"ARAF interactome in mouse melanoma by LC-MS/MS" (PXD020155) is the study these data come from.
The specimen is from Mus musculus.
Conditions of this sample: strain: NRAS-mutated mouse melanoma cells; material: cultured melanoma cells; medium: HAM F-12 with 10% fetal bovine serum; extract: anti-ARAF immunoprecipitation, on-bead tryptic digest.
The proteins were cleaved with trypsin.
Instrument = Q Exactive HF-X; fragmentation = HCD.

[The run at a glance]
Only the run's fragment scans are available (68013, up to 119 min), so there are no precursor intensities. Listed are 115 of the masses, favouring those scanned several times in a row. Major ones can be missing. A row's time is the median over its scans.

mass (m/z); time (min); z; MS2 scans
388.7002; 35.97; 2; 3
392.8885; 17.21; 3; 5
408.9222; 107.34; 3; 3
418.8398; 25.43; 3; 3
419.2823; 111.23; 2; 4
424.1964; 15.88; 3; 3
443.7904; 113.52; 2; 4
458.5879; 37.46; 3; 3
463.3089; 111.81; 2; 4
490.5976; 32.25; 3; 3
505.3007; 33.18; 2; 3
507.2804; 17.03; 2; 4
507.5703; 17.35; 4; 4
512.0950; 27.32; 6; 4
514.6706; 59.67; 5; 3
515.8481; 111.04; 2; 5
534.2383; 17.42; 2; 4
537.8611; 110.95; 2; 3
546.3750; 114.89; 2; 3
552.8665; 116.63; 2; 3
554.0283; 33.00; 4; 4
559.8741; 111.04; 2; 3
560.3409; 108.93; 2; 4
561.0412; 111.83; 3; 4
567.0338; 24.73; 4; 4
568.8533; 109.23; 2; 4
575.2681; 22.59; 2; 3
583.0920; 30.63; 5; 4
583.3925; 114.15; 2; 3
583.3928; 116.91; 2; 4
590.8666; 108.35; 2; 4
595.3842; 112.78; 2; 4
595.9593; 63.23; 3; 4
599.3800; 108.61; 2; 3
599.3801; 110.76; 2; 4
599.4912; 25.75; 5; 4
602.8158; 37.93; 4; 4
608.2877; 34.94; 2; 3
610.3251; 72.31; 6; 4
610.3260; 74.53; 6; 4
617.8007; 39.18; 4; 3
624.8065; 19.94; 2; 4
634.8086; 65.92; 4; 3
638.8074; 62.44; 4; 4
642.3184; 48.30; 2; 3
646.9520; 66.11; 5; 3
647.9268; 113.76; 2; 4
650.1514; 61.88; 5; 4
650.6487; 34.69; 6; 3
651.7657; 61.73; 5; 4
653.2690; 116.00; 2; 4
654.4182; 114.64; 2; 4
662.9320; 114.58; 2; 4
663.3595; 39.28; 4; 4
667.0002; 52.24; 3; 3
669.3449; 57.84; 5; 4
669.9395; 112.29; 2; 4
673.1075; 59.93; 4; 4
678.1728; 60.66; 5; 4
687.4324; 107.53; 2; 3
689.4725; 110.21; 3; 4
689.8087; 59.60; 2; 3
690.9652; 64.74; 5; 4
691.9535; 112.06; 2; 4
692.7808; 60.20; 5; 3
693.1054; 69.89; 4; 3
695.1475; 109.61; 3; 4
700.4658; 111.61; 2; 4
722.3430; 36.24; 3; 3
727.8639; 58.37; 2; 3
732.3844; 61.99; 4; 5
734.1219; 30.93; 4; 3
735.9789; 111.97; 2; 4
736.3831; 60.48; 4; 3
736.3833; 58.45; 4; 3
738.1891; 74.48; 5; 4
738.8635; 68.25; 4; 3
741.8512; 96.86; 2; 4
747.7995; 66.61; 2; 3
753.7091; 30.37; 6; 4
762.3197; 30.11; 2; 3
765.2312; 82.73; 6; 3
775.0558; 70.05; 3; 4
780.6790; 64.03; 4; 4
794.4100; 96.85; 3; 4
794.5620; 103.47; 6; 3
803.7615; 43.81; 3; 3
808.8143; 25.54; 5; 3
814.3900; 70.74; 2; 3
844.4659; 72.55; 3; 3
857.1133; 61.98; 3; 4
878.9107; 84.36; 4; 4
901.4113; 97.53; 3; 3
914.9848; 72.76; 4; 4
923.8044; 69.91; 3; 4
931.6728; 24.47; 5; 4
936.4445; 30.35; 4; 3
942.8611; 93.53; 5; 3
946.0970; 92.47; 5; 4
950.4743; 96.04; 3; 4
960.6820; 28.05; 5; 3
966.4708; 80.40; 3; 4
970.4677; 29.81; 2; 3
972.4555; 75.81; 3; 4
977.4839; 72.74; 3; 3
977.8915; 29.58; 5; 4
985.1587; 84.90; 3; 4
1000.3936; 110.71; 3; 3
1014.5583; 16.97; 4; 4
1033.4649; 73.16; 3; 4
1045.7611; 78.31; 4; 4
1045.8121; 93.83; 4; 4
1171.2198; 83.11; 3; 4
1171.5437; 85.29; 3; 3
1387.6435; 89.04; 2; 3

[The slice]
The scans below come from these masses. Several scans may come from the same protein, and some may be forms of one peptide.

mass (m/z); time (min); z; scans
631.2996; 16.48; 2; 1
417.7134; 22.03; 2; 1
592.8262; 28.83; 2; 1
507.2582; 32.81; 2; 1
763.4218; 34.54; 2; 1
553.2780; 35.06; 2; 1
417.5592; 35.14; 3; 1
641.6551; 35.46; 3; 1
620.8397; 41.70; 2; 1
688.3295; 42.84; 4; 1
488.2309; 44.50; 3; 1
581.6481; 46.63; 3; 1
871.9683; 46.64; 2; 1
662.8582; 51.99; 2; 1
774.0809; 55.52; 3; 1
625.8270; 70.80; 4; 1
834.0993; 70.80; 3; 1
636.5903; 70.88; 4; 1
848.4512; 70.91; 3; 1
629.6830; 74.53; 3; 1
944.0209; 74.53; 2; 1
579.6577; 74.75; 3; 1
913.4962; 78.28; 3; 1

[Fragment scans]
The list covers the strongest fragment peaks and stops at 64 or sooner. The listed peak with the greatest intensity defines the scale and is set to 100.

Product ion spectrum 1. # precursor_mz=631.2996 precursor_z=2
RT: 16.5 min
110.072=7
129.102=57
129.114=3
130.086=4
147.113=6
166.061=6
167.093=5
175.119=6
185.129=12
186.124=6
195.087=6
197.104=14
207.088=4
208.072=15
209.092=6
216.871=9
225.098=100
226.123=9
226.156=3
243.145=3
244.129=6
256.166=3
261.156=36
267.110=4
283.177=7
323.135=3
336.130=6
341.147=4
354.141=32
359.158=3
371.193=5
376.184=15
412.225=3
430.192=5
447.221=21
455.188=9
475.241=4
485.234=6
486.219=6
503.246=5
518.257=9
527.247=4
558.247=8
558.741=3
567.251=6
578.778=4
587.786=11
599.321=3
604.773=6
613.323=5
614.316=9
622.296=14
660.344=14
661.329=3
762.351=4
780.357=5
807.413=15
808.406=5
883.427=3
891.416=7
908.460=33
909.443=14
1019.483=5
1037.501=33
Peak annotations: imm H at 110.07; y1-H2O+ at 129.10; imm R at 129.11; y1-NH3+ at 130.09; y1+ at 147.11; a2+ at 197.10; b2-H2O+ at 207.09; b2+ at 225.10; y2-H2O+ at 244.13; internal HE at 267.11; b3-H2O+ at 336.13; b3+ at 354.14; b4+ at 455.19; internal FGNR at 475.24; b10++ at 558.25; y10-H2O++ at 578.78; y10++ at 587.79; parent-H2O++ at 622.30; y6+ at 660.34; y7+ at 807.41; y8+ at 908.46; y9-H2O+ at 1019.48; y9+ at 1037.50
Putative peptide: SHETFGNRADK
Confidence: 0.99
Source protein: Transient receptor potential cation channel subfamily M member 7 (Trpm7, Q923J1)

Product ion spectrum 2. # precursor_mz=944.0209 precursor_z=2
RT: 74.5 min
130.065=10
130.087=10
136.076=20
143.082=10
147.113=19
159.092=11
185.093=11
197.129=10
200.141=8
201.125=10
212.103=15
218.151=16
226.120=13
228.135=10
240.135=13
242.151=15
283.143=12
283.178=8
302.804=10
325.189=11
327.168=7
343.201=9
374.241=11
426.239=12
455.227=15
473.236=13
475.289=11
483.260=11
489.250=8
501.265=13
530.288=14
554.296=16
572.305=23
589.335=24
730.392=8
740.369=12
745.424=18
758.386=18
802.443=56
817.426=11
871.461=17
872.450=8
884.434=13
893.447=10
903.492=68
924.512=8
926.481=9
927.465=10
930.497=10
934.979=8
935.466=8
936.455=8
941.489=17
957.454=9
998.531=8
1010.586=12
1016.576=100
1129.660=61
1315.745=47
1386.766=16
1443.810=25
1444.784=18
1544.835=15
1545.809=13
Peak annotations: y1-NH3+ at 130.09; b2+ at 143.08; y1+ at 147.11; imm W at 159.09; y2-H2O+ at 200.14; y2-NH3+ at 201.13; y2+ at 218.15; internal GVA at 228.14; b3+ at 242.15; b4-H2O+ at 325.19; b4+ at 343.20; y4+ at 374.24; b5-H2O+ at 426.24; y5+ at 475.29; b6-H2O+ at 483.26; b6+ at 501.27; b7-H2O+ at 554.30; b7+ at 572.31; y6+ at 589.34; a8+ at 730.39; b8-H2O+ at 740.37; y8+ at 745.42; b8+ at 758.39; y9+ at 802.44; b9+ at 871.46; y10+ at 903.49; y11+ at 1016.58; y12+ at 1129.66; y13+ at 1315.75; y14+ at 1386.77; y15+ at 1443.81; y16+ at 1544.84
Putative peptide: AAVTTGAWILTGGVNTGVAK
Confidence: 0.99
Source protein: Transient receptor potential cation channel subfamily M member 7 (Trpm7, Q923J1)

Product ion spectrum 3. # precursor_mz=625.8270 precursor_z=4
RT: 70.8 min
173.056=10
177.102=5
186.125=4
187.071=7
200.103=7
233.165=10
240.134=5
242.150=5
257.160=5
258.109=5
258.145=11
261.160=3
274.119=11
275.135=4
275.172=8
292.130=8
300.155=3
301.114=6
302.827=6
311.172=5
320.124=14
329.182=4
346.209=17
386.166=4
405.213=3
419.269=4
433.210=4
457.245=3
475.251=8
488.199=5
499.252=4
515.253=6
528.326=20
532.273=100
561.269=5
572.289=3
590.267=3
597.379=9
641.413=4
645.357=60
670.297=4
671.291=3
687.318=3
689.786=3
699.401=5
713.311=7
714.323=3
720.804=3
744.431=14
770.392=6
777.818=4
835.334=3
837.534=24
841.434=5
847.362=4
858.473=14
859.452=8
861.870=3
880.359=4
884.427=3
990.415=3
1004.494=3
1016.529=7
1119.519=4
Peak annotations: y7++ at 419.27; b4+ at 488.20; y4+ at 528.33; y5+ at 641.41; y12++ at 699.40; b6+ at 713.31; y7+ at 837.53; b8+ at 990.42
Putative peptide: DEKDPQYNLFGQDLPVIPQRK
Confidence: 0.90
Source protein: Transient receptor potential cation channel subfamily M member 7 (Trpm7, Q923J1)

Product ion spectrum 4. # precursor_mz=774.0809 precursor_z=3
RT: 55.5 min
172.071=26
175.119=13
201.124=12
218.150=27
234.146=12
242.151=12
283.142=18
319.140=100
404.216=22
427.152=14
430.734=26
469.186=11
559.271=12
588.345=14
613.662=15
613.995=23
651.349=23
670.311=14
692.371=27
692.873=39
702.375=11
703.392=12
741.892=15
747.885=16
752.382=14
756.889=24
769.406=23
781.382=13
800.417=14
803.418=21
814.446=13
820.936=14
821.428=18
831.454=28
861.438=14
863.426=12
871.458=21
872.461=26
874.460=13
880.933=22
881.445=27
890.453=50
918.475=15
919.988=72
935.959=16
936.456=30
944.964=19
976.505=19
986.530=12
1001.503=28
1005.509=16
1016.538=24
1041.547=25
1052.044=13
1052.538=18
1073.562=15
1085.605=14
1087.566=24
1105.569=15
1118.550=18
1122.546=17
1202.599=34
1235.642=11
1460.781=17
Peak annotations: y2-NH3+ at 201.12; y2+ at 218.15; y9++ at 430.73; b9+ at 986.53; b19++ at 1016.54; b20++ at 1052.04; b20++ isotope at 1052.54; b10+ at 1085.61; b21++ at 1087.57; y11+ at 1122.55; y12+ at 1235.64; b13+ at 1460.78
Putative peptide: LTSRQPVGFVIFDSRAGAEAAK
Confidence: 0.90
Source protein: RNA-binding protein with multiple splicing 2 (Rbpms2, Q8VC52)

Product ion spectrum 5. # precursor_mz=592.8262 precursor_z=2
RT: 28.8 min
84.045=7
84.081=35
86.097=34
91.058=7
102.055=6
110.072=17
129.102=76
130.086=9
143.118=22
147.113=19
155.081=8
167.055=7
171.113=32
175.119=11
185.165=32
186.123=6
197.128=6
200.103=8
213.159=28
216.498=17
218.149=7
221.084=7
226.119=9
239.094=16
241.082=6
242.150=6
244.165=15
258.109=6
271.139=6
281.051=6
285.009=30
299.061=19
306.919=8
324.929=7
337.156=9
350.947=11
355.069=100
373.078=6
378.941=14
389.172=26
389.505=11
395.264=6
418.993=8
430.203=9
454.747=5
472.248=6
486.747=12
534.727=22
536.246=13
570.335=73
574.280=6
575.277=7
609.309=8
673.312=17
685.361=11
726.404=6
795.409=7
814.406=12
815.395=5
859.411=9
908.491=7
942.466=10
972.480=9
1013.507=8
Peak annotations: imm Q-NH3 at 84.05; imm K-NH3 at 84.08; imm L/I at 86.10; imm H at 110.07; y1-H2O+ at 129.10; y1-NH3+ at 130.09; y1+ at 147.11; a2+ at 185.17; b2+ at 213.16; y6++ at 337.16; b4-H2O+ at 395.26; y8++ at 430.20; y9-CH4SO++ at 454.75; y5-CH4SO+ at 472.25; y9++ at 486.75; y5+ at 536.25; y6-CH4SO+ at 609.31; y6+ at 673.31; y8-CH4SO+ at 795.41; y8+ at 859.41; y9-CH4SO+ at 908.49; y9+ at 972.48
Putative peptide: LVISVHGGM[Oxidation]QK
Confidence: 0.99
Source protein: Transient receptor potential cation channel subfamily M member 7 (Trpm7, Q923J1)

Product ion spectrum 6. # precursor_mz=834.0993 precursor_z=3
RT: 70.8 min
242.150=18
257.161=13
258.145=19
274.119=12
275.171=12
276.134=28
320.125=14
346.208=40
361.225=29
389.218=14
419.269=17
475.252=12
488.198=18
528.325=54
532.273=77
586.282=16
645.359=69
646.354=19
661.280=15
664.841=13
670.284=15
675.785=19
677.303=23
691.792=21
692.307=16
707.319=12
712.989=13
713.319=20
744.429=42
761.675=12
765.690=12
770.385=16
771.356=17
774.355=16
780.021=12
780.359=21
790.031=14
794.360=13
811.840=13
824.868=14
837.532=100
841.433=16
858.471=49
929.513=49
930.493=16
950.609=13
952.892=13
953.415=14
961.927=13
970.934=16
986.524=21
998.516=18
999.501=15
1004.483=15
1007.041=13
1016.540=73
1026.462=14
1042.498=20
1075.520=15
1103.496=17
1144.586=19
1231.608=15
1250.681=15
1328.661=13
The same neutral mass as scan 3, at another charge and at about the same time. The peaks in common include that scan's b4+, b6+, y4+, y7+ and y7++.
Peak annotations: y7++ at 419.27; b4+ at 488.20; y4+ at 528.33; b6+ at 713.32; y7+ at 837.53; y8+ at 950.61; y17++ at 1007.04; b9+ at 1103.50
Putative peptide: DEKDPQYNLFGQDLPVIPQRK
Confidence: 0.90
Source protein: Transient receptor potential cation channel subfamily M member 7 (Trpm7, Q923J1)

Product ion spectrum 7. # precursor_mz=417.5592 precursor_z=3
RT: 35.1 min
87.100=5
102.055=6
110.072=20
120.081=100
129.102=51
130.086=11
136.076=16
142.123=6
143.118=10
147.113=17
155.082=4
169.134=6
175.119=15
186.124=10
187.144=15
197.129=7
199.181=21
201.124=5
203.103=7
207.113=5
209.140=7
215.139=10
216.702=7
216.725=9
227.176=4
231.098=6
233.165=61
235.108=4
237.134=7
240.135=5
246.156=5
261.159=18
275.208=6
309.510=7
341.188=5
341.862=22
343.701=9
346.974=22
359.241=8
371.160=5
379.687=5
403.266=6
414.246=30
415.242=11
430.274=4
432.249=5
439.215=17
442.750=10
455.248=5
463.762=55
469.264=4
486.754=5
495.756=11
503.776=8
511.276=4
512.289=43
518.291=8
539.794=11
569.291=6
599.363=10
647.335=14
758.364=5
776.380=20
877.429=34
Peak annotations: imm E at 102.06; imm F at 120.08; y1-H2O+ at 129.10; y1-NH3+ at 130.09; y1+ at 147.11; a2+ at 233.17; b2+ at 261.16; y2+ at 275.21; y6-H2O++ at 379.69; y3+ at 403.27; y7++ at 439.22; y8-H2O++ at 486.75; y8++ at 495.76; y4+ at 518.29; y9++ at 569.29; y5+ at 647.34; y6-H2O+ at 758.36; y6+ at 776.38; y7+ at 877.43
Putative peptide: LFLTEEDQKK
Confidence: 0.99
Source protein: Transient receptor potential cation channel subfamily M member 7 (Trpm7, Q923J1)

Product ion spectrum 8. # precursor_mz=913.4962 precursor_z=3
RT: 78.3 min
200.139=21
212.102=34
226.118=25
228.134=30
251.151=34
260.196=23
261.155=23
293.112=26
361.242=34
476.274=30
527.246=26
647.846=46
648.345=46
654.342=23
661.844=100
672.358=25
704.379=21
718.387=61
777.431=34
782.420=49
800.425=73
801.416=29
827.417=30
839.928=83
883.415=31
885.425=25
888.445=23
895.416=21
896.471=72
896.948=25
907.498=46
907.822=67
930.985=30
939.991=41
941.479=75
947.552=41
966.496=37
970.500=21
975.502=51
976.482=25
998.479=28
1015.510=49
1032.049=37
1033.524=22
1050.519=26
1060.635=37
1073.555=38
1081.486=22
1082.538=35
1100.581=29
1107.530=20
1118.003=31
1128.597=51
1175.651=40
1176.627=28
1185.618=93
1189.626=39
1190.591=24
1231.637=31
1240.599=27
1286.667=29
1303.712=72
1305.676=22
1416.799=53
Peak annotations: internal HL at 251.15; y2+ at 260.20; y3+ at 361.24; y4+ at 476.27; b12++ at 661.84; b13++ at 718.39; y14++ at 777.43; b14++ at 782.42; b7+ at 800.43; b15++ at 839.93; b16++ at 896.47; parent-H2O+++ at 907.50; parent-NH3+++ at 907.82; b17-H2O++ at 930.99; b17++ at 939.99; y9+ at 947.55; b18-H2O++ at 966.50; b18++ at 975.50; b9-NH3+ at 998.48; b9+ at 1015.51; b19++ at 1032.05; y10+ at 1060.64; b20-H2O++ at 1073.56; b10+ at 1128.60; y11+ at 1175.65; b11+ at 1185.62; b22++ at 1189.63; b23-NH3++ at 1231.64; y12-NH3+ at 1286.67; y12+ at 1303.71; b12-NH3+ at 1305.68; y13+ at 1416.80
Putative peptide: RSLQSLDSQIGHLQDLSALTVDTLK
Confidence: 0.99
Source protein: Transient receptor potential cation channel subfamily M member 7 (Trpm7, Q923J1)

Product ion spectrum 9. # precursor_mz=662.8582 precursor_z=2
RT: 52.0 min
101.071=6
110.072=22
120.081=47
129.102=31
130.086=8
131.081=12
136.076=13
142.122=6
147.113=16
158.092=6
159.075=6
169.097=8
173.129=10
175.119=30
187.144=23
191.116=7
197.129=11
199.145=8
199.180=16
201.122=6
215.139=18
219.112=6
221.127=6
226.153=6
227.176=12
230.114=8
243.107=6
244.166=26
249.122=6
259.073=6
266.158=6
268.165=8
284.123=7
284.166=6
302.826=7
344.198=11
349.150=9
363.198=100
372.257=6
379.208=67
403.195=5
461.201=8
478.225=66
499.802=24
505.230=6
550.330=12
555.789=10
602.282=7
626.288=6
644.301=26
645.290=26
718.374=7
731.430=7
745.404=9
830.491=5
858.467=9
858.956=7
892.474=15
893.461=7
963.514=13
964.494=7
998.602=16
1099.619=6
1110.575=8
Peak annotations: imm Q at 101.07; imm F at 120.08; y1-H2O+ at 129.10; y1-NH3+ at 130.09; y1+ at 147.11; a2+ at 187.14; b2-H2O+ at 197.13; b2+ at 215.14; y2-H2O+ at 226.15; y2+ at 244.17; b3-H2O+ at 344.20; y3+ at 372.26; y9++ at 555.79; y6+ at 745.40; y7+ at 892.47; y8+ at 963.51; y9+ at 1110.58
Putative peptide: LTFAFNQMKPK
Confidence: 0.99
Source protein: Transient receptor potential cation channel subfamily M member 7 (Trpm7, Q923J1)

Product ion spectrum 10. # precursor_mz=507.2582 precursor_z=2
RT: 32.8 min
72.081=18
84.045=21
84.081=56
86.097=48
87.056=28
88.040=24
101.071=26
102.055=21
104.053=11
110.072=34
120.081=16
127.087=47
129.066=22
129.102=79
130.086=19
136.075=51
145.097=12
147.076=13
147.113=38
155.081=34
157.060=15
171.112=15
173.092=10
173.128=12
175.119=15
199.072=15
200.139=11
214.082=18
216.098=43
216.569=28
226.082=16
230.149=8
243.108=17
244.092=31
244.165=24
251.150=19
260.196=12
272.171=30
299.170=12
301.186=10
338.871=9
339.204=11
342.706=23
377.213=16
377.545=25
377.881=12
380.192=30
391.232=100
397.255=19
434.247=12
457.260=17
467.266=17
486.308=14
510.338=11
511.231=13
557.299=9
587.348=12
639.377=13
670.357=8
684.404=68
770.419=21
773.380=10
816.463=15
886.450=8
Peak annotations: imm E-H2O at 84.05; imm K-NH3 at 84.08; imm L/I at 86.10; a1+ at 87.06; imm E at 102.06; imm M at 104.05; imm H at 110.07; y1-H2O+ at 129.10; y1-NH3+ at 130.09; y1+ at 147.11; a2+ at 216.10; b2-H2O+ at 226.08; b2+ at 244.09; y2+ at 260.20; internal EIH at 380.19; y3+ at 397.26; y4+ at 510.34; internal MEIH at 511.23; y5+ at 639.38; y6+ at 770.42
Putative peptide: NEMEIHIK
Confidence: 0.99
Source protein: Transient receptor potential cation channel subfamily M member 7 (Trpm7, Q923J1)

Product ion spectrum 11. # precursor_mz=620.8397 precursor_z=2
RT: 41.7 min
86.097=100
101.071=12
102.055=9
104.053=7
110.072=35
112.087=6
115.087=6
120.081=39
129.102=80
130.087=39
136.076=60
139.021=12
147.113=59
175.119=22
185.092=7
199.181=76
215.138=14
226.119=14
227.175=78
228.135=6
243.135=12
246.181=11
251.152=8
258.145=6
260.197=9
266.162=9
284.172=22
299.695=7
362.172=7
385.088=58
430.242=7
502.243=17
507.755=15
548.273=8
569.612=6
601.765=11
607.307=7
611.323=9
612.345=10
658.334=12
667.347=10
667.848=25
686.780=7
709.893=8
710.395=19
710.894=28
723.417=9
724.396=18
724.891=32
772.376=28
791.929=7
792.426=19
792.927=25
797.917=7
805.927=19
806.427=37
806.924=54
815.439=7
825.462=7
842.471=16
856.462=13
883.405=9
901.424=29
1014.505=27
Peak annotations: imm L/I at 86.10; imm E at 102.06; imm M at 104.05; imm H at 110.07; y1-H2O+ at 129.10; y1-NH3+ at 130.09; y1+ at 147.11; a2+ at 199.18; b2+ at 227.18; y2-H2O+ at 266.16; y2+ at 284.17; y4+ at 502.24; y9++ at 507.76; y6+ at 658.33; y7+ at 772.38; y8-H2O+ at 883.41; y8+ at 901.42; y9+ at 1014.51
Putative peptide: LLIENGVSMHK
Confidence: 0.99
Source protein: Transient receptor potential cation channel subfamily M member 7 (Trpm7, Q923J1)

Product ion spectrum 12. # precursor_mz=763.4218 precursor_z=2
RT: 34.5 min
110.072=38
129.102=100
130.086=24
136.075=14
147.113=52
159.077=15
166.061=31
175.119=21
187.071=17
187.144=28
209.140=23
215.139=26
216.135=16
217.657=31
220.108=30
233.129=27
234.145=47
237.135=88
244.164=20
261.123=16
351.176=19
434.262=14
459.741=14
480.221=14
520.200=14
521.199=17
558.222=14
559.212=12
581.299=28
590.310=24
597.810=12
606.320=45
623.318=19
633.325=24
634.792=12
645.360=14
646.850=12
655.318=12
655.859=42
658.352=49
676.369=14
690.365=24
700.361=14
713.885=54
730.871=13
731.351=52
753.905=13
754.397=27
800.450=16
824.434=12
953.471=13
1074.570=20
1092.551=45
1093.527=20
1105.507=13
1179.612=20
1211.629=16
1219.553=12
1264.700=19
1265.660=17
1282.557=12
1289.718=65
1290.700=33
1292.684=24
Peak annotations: imm H at 110.07; y1-H2O+ at 129.10; y1-NH3+ at 130.09; y1+ at 147.11; a2+ at 209.14; y2-H2O+ at 216.14; y2+ at 234.15; b2+ at 237.14; b3+ at 351.18; y4+ at 434.26; b4+ at 480.22; b10-H2O++ at 581.30; b10++ at 590.31; y11++ at 645.36; b11++ at 646.85; b12++ at 690.37; y12++ at 713.89; b9-H2O+ at 1074.57; b10+ at 1179.61; a11+ at 1264.70; y11+ at 1289.72; b11+ at 1292.68
Putative peptide: VHNEITRELSISK
Confidence: 0.99
Source protein: Transient receptor potential cation channel subfamily M member 7 (Trpm7, Q923J1)

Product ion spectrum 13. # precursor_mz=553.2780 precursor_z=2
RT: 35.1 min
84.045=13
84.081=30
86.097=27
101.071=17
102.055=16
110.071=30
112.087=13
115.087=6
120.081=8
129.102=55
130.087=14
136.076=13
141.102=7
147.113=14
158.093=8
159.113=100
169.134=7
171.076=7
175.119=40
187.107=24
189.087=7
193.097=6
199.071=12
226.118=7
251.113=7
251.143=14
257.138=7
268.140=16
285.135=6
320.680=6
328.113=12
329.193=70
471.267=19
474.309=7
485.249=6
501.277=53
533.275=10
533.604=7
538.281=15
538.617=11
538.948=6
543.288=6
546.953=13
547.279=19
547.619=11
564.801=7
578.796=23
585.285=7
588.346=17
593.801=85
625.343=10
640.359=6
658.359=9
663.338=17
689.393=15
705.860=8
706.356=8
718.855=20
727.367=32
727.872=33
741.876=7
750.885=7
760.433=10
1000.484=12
Peak annotations: imm E-H2O at 84.05; imm L/I at 86.10; a1+ at 102.06; imm R-NH3 at 112.09; a2+ at 189.09; b2-H2O+ at 199.07; b3-H2O+ at 328.11; y4+ at 474.31; y5+ at 588.35; y6+ at 689.39; y7+ at 760.43
Putative peptide: ESEATNSVRL
Confidence: 0.90
Source protein: Transient receptor potential cation channel subfamily M member 7 (Trpm7, Q923J1)

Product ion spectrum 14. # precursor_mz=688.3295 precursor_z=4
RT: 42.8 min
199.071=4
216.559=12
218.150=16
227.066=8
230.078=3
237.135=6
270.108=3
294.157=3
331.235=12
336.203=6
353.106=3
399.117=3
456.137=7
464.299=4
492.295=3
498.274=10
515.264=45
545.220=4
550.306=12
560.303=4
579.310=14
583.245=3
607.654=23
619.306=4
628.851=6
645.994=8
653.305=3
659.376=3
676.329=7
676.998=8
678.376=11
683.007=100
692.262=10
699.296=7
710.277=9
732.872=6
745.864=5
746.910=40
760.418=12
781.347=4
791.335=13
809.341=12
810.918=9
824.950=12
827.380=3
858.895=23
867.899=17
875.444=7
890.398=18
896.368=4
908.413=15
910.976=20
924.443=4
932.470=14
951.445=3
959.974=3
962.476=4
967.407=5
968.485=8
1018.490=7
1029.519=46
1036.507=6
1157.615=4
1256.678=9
Peak annotations: y2+ at 218.15; b5+ at 583.25; y11++ at 619.31; y12++ at 676.33; y13++ at 732.87; b7+ at 781.35; y15++ at 810.92; b8+ at 896.37; y9+ at 962.48; b9+ at 967.41
Putative peptide: HTEQSPTDAYGVINFQGGSHSYRAK
Confidence: 0.90
Source protein: Transient receptor potential cation channel subfamily M member 7 (Trpm7, Q923J1)

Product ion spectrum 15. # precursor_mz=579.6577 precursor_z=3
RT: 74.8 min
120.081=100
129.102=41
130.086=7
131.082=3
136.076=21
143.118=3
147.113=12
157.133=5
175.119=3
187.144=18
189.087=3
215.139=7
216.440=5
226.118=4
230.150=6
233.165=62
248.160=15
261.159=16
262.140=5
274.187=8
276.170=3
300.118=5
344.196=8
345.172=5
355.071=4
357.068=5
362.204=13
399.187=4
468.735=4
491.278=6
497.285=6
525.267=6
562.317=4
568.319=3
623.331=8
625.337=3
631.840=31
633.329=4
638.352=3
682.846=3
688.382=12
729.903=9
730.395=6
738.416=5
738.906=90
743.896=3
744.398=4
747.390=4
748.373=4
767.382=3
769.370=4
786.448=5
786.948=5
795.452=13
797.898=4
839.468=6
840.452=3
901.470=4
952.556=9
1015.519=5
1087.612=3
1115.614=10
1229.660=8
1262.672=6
Peak annotations: imm F at 120.08; y1-H2O+ at 129.10; y1-NH3+ at 130.09; imm Y at 136.08; y1+ at 147.11; internal LT-CO at 187.14; internal LT at 215.14; y2-H2O+ at 230.15; a2+ at 233.17; y2+ at 248.16; b2+ at 261.16; b3-H2O+ at 344.20; b3+ at 362.20; y4+ at 525.27; y10-NH3++ at 623.33; y10++ at 631.84; y5+ at 638.35; b11++ at 688.38; y12-H2O++ at 729.90; y12-NH3++ at 730.40; internal PRLEEL at 738.42; y12++ at 738.91; y13-H2O++ at 786.45; y13-H2O++ isotope at 786.95; y13++ at 795.45; b8-H2O+ at 952.56; y10+ at 1262.67
Putative peptide: FLTIPRLEELYNTK
Confidence: 0.99
Source protein: Transient receptor potential cation channel subfamily M member 7 (Trpm7, Q923J1) (or a close relative)

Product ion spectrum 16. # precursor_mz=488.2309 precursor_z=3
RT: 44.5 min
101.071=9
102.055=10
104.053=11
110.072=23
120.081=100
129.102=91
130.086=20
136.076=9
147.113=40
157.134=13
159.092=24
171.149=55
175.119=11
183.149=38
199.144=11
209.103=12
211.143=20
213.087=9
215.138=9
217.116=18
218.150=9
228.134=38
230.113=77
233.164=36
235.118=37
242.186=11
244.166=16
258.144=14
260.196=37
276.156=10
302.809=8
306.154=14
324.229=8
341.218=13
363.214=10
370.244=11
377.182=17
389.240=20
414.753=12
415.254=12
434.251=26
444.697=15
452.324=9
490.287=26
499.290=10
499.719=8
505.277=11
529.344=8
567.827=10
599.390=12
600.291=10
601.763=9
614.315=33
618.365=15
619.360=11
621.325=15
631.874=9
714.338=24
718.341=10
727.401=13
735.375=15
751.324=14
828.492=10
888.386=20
Peak annotations: imm Q at 101.07; imm E at 102.06; imm M at 104.05; imm H at 110.07; imm F at 120.08; y1-H2O+ at 129.10; y1-NH3+ at 130.09; y1+ at 147.11; imm W at 159.09; y2+ at 218.15; a2+ at 233.16; y8++ at 444.70; y9-H2O++ at 499.72; y10++ at 601.76; y7+ at 751.32; y8+ at 888.39
Putative peptide: FLWQHGEESMAK
Confidence: 0.90
Source protein: Transient receptor potential cation channel subfamily M member 7 (Trpm7, Q923J1)
Probable co-eluting peptide: KQIEDLNMTLEK, 3+, precursor 487.93. Ions: y2+ at 276.16; b3+ at 370.24; y3+ at 389.24; y4+ at 490.29; b4+ at 499.29; b5+ at 614.32; y5+ at 621.33; b6+ at 727.40

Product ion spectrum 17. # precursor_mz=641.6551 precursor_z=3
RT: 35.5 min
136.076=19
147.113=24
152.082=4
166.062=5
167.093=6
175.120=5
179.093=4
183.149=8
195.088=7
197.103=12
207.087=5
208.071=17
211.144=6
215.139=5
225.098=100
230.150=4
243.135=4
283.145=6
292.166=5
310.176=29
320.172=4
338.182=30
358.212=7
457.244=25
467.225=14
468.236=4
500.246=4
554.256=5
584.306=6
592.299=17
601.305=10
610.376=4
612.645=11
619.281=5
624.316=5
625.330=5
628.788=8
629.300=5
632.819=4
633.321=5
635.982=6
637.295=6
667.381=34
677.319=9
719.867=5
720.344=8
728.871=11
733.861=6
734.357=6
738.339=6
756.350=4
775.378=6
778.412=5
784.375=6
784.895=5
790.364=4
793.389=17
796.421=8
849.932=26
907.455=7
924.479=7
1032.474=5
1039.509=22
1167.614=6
Peak annotations: imm Y at 136.08; y1+ at 147.11; internal PI-CO at 183.15; a2+ at 197.10; b2-H2O+ at 207.09; internal PI at 211.14; internal LE-CO at 215.14; b2+ at 225.10; internal TK at 230.15; internal LE at 243.14; y2-H2O+ at 292.17; y2+ at 310.18; b3-H2O+ at 320.17; b3+ at 338.18; internal PIF at 358.21; y3+ at 457.24; b4+ at 467.23; b5+ at 554.26; y9++ at 584.31; y15+++ at 612.65; b11++ at 628.79; parent-NH3+++ at 635.98; b6-H2O+ at 637.30; y5+ at 667.38; b12++ at 677.32; y12-H2O++ at 719.87; y12++ at 728.87; b13++ at 733.86; b13++ isotope at 734.36; b7-H2O+ at 738.34; b7+ at 756.35; y6-H2O+ at 778.41; y13++ at 793.39; y6+ at 796.42; y14++ at 849.93; y7-NH3+ at 907.46; y7+ at 924.48; y8+ at 1039.51; y9+ at 1167.61
Putative peptide: SHLESTTKDQEPIFYK
Confidence: 0.99
Source protein: Transient receptor potential cation channel subfamily M member 7 (Trpm7, Q923J1)

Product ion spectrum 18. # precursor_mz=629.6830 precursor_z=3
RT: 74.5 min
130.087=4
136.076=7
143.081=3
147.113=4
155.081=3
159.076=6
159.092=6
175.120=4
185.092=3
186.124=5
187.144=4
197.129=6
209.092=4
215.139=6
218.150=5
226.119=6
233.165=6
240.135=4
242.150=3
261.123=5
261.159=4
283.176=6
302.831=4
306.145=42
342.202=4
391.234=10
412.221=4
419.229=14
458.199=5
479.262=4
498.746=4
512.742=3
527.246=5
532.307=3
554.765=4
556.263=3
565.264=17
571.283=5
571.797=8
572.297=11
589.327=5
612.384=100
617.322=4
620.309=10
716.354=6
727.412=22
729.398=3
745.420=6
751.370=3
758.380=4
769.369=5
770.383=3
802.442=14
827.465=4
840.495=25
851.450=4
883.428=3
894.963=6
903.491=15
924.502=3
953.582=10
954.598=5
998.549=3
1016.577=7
The same neutral mass as scan 2, in a different charge state and at about the same time. Shared peaks include scan 2's b8+, y1+, y2+, y6+, y8+, y9+, y10+ and y11+.
Peak annotations: y1-NH3+ at 130.09; b2+ at 143.08; y1+ at 147.11; imm W at 159.09; y2+ at 218.15; b3+ at 242.15; b7+ at 572.30; y6+ at 589.33; y8-H2O+ at 727.41; y8+ at 745.42; b8+ at 758.38; y9+ at 802.44; y10+ at 903.49; y11-H2O+ at 998.55; y11+ at 1016.58
Putative peptide: AAVTTGAWILTGGVNTGVAK
Confidence: 0.99
Source protein: Transient receptor potential cation channel subfamily M member 7 (Trpm7, Q923J1)

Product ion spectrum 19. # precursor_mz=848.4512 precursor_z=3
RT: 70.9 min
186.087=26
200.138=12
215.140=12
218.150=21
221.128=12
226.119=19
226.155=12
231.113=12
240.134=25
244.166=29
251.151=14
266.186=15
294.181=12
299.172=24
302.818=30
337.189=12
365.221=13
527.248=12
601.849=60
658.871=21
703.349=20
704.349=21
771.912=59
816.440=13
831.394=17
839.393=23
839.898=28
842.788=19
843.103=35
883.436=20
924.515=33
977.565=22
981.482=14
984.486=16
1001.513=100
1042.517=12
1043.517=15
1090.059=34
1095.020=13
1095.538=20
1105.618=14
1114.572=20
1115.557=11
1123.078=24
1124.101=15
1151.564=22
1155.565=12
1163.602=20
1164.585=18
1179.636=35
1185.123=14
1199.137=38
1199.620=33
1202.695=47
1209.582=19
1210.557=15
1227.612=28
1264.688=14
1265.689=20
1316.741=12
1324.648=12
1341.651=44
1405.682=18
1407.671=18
Peak annotations: b2+ at 186.09; y2-H2O+ at 200.14; internal TL at 215.14; y2+ at 218.15; internal PQ at 226.12; b3+ at 299.17; y3+ at 365.22; y10++ at 601.85; y11++ at 658.87; y13++ at 771.91; parent-NH3+++ at 842.79; y8+ at 977.57; b9-NH3+ at 984.49; b9+ at 1001.51; b19++ at 1090.06; y9+ at 1105.62; y19-NH3++ at 1114.57; y19++ at 1123.08; b20++ at 1163.60; y20++ at 1179.64; b21++ at 1199.14; a11+ at 1199.62; y10+ at 1202.70; b11-H2O+ at 1209.58; b11+ at 1227.61; y11+ at 1316.74; b12-NH3+ at 1324.65; b12+ at 1341.65
Putative peptide: NALNGIRFDPENPQTLRLEFAK
Confidence: 0.90
Source protein: RNA-binding protein with multiple splicing 2 (Rbpms2, Q8VC52)

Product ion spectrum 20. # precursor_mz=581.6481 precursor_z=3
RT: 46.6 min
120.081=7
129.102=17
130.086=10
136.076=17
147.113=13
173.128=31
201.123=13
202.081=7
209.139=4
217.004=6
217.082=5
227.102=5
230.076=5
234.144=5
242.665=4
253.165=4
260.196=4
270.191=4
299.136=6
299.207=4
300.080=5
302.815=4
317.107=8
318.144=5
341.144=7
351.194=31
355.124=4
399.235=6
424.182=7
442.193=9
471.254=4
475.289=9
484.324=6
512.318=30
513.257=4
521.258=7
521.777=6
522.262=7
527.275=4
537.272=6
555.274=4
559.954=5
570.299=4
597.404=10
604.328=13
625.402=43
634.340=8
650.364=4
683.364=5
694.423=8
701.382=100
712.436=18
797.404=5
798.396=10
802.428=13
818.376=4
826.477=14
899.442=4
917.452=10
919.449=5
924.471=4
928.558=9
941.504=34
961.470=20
Peak annotations: y1-H2O+ at 129.10; y1-NH3+ at 130.09; y1+ at 147.11; internal LS-CO at 173.13; internal LS at 201.12; internal SN at 202.08; internal DT at 217.08; internal PE at 227.10; internal ND at 230.08; b2-NH3+ at 253.17; y2+ at 260.20; b2+ at 270.19; internal SND at 317.11; internal PEN at 341.14; y6++ at 351.19; b3+ at 399.24; internal TPEN at 442.19; b8++ at 471.25; y4+ at 475.29; a4+ at 484.32; b4+ at 512.32; b9++ at 521.78; internal PENTL at 555.27; b10++ at 570.30; a5+ at 597.40; y5+ at 604.33; b5+ at 625.40; y6-H2O+ at 683.36; b6-H2O+ at 694.42; y6+ at 701.38; b6+ at 712.44; y7+ at 802.43; b7+ at 826.48; y8-H2O+ at 899.44; y8+ at 917.45; b8-NH3+ at 924.47; b8+ at 941.50
Putative peptide: IRELLSNDTPENTLK
Confidence: 0.99
Source protein: Transient receptor potential cation channel subfamily M member 7 (Trpm7, Q923J1)

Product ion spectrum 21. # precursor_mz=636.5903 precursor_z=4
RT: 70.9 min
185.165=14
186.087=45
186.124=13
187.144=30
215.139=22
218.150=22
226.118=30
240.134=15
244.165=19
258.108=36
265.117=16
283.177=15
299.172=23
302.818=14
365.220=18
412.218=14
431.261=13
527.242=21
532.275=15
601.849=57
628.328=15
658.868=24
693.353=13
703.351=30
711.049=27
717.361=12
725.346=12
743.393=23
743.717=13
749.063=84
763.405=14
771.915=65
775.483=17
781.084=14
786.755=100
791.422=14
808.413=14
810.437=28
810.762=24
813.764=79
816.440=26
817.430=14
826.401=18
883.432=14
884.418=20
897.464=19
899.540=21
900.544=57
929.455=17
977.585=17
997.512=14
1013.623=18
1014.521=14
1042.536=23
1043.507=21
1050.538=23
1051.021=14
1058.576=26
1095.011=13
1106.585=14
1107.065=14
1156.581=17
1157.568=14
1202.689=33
The same neutral mass as scan 19, in a different charge state and at about the same time. Shared peaks include scan 19's b3+, y2+, y3+, y8+, y10+, y10++, y11++ and y13++.
Peak annotations: b2+ at 186.09; y2+ at 218.15; b3+ at 299.17; y3+ at 365.22; y10++ at 601.85; y11++ at 658.87; y18+++ at 711.05; y19+++ at 749.06; y13-NH3++ at 763.41; y13++ at 771.92; y20+++ at 786.76; y21+++ at 810.44; y8+ at 977.59; y10+ at 1202.69
Putative peptide: NALNGIRFDPENPQTLRLEFAK
Confidence: 0.90
Source protein: RNA-binding protein with multiple splicing 2 (Rbpms2, Q8VC52)

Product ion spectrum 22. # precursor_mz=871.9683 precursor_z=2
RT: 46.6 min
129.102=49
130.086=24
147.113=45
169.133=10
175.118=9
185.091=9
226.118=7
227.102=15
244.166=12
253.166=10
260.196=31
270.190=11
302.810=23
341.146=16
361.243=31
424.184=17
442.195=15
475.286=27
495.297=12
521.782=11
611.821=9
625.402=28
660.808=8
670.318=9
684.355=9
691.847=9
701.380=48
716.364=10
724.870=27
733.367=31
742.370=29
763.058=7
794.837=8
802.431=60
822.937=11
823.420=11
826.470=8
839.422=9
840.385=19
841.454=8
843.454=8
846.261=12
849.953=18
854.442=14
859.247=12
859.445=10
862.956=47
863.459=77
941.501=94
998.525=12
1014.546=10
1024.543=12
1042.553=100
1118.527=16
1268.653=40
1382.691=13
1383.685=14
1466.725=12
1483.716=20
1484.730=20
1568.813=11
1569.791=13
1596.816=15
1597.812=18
Same neutral mass as scan 20, in a different charge state and at about the same time. Recurring here: scan 20's b7+, b8+, b9++, y1+, y2+, y4+, y6+ and y7+.
Peak annotations: y1-H2O+ at 129.10; y1-NH3+ at 130.09; y1+ at 147.11; internal PE at 227.10; b2-NH3+ at 253.17; y2+ at 260.20; b2+ at 270.19; internal PEN at 341.15; y3+ at 361.24; internal TPEN at 442.20; y4+ at 475.29; b4-NH3+ at 495.30; b9++ at 521.78; b5+ at 625.40; y6-NH3+ at 684.36; b12++ at 691.85; y6+ at 701.38; b13-H2O++ at 733.37; b13++ at 742.37; y7+ at 802.43; b7+ at 826.47; parent-H2O++ at 862.96; parent-NH3++ at 863.46; b8+ at 941.50; b9-H2O+ at 1024.54; b9+ at 1042.55; y10+ at 1118.53; b11+ at 1268.65; b12+ at 1382.69; b12+ isotope at 1383.69; b13+ at 1483.72; b13+ isotope at 1484.73; a14+ at 1568.81; b14+ at 1596.82; b14+ isotope at 1597.81
Putative peptide: IRELLSNDTPENTLK
Confidence: 0.99
Source protein: Transient receptor potential cation channel subfamily M member 7 (Trpm7, Q923J1)

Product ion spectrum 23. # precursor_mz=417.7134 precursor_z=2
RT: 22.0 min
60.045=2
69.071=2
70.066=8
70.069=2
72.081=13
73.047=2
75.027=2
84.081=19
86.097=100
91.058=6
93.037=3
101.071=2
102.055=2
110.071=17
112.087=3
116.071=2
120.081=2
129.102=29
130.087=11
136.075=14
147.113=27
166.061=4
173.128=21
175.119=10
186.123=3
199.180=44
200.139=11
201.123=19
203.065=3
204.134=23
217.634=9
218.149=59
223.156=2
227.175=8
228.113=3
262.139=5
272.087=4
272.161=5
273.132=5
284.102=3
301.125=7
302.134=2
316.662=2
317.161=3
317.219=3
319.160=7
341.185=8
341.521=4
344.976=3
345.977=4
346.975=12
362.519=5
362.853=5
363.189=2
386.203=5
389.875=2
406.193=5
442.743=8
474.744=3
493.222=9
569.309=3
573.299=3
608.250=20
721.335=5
Peak annotations: imm S at 60.05; imm K-NH3 at 84.08; imm L/I at 86.10; y1-H2O+ at 129.10; y1-NH3+ at 130.09; y1+ at 147.11; y2-H2O+ at 186.12; a2+ at 199.18; internal DS at 203.07; y2+ at 204.13; b2+ at 227.18; y3-NH3+ at 302.13; y3+ at 319.16; y4+ at 406.19; y5+ at 493.22; y6+ at 608.25; y7+ at 721.34
Putative peptide: ILDSSDGK
Confidence: 0.99
Source protein: Transient receptor potential cation channel subfamily M member 7 (Trpm7, Q923J1)

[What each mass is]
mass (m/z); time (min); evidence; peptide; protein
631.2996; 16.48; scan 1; SHETFGNRADK; Trpm7
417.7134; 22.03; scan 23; ILDSSDGK; Trpm7
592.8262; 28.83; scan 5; LVISVHGGM[Oxidation]QK; Trpm7
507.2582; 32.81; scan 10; NEMEIHIK; Trpm7
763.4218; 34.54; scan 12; VHNEITRELSISK; Trpm7
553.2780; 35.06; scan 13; ESEATNSVRL; Trpm7
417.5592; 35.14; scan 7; LFLTEEDQKK; Trpm7
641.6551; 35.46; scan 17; SHLESTTKDQEPIFYK; Trpm7
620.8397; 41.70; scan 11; LLIENGVSMHK; Trpm7
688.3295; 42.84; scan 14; HTEQSPTDAYGVINFQGGSHSYRAK; Trpm7
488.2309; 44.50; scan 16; FLWQHGEESMAK; Trpm7
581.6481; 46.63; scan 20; IRELLSNDTPENTLK; Trpm7
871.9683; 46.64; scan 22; IRELLSNDTPENTLK; Trpm7
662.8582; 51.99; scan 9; LTFAFNQMKPK; Trpm7
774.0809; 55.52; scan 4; LTSRQPVGFVIFDSRAGAEAAK; Rbpms2
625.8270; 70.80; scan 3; DEKDPQYNLFGQDLPVIPQRK; Trpm7
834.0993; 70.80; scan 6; DEKDPQYNLFGQDLPVIPQRK; Trpm7
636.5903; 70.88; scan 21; NALNGIRFDPENPQTLRLEFAK; Rbpms2
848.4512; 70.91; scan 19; NALNGIRFDPENPQTLRLEFAK; Rbpms2
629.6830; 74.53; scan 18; AAVTTGAWILTGGVNTGVAK; Trpm7
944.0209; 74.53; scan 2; AAVTTGAWILTGGVNTGVAK; Trpm7
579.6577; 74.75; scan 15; FLTIPRLEELYNTK; Trpm7 (or a close relative)
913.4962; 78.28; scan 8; RSLQSLDSQIGHLQDLSALTVDTLK; Trpm7

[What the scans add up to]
- Scans 1, 2, 3, 5, 6, 7, 8, 9, 10, 11, 12, 13, 14, 15, 16, 17, 18, 20, 22 and 23: 17 peptides of Transient receptor potential cation channel subfamily M member 7 (Trpm7, Q923J1). These scans cover residues 83-107, 135-145, 163-182, 457-481, 561-571, 640-651, 820-835, 1160-1169, 1223-1247, 1260-1272, 1320-1340, 1412-1427, 1458-1472, 1682-1692 and 1852-1861 of its 1863 residues. 1 of the peptides could also come from a close relative.
- Scans 4, 19 and 21: 2 peptides of RNA-binding protein with multiple splicing 2 (Rbpms2, Q8VC52). These scans cover residues 58-101 of its 206 residues.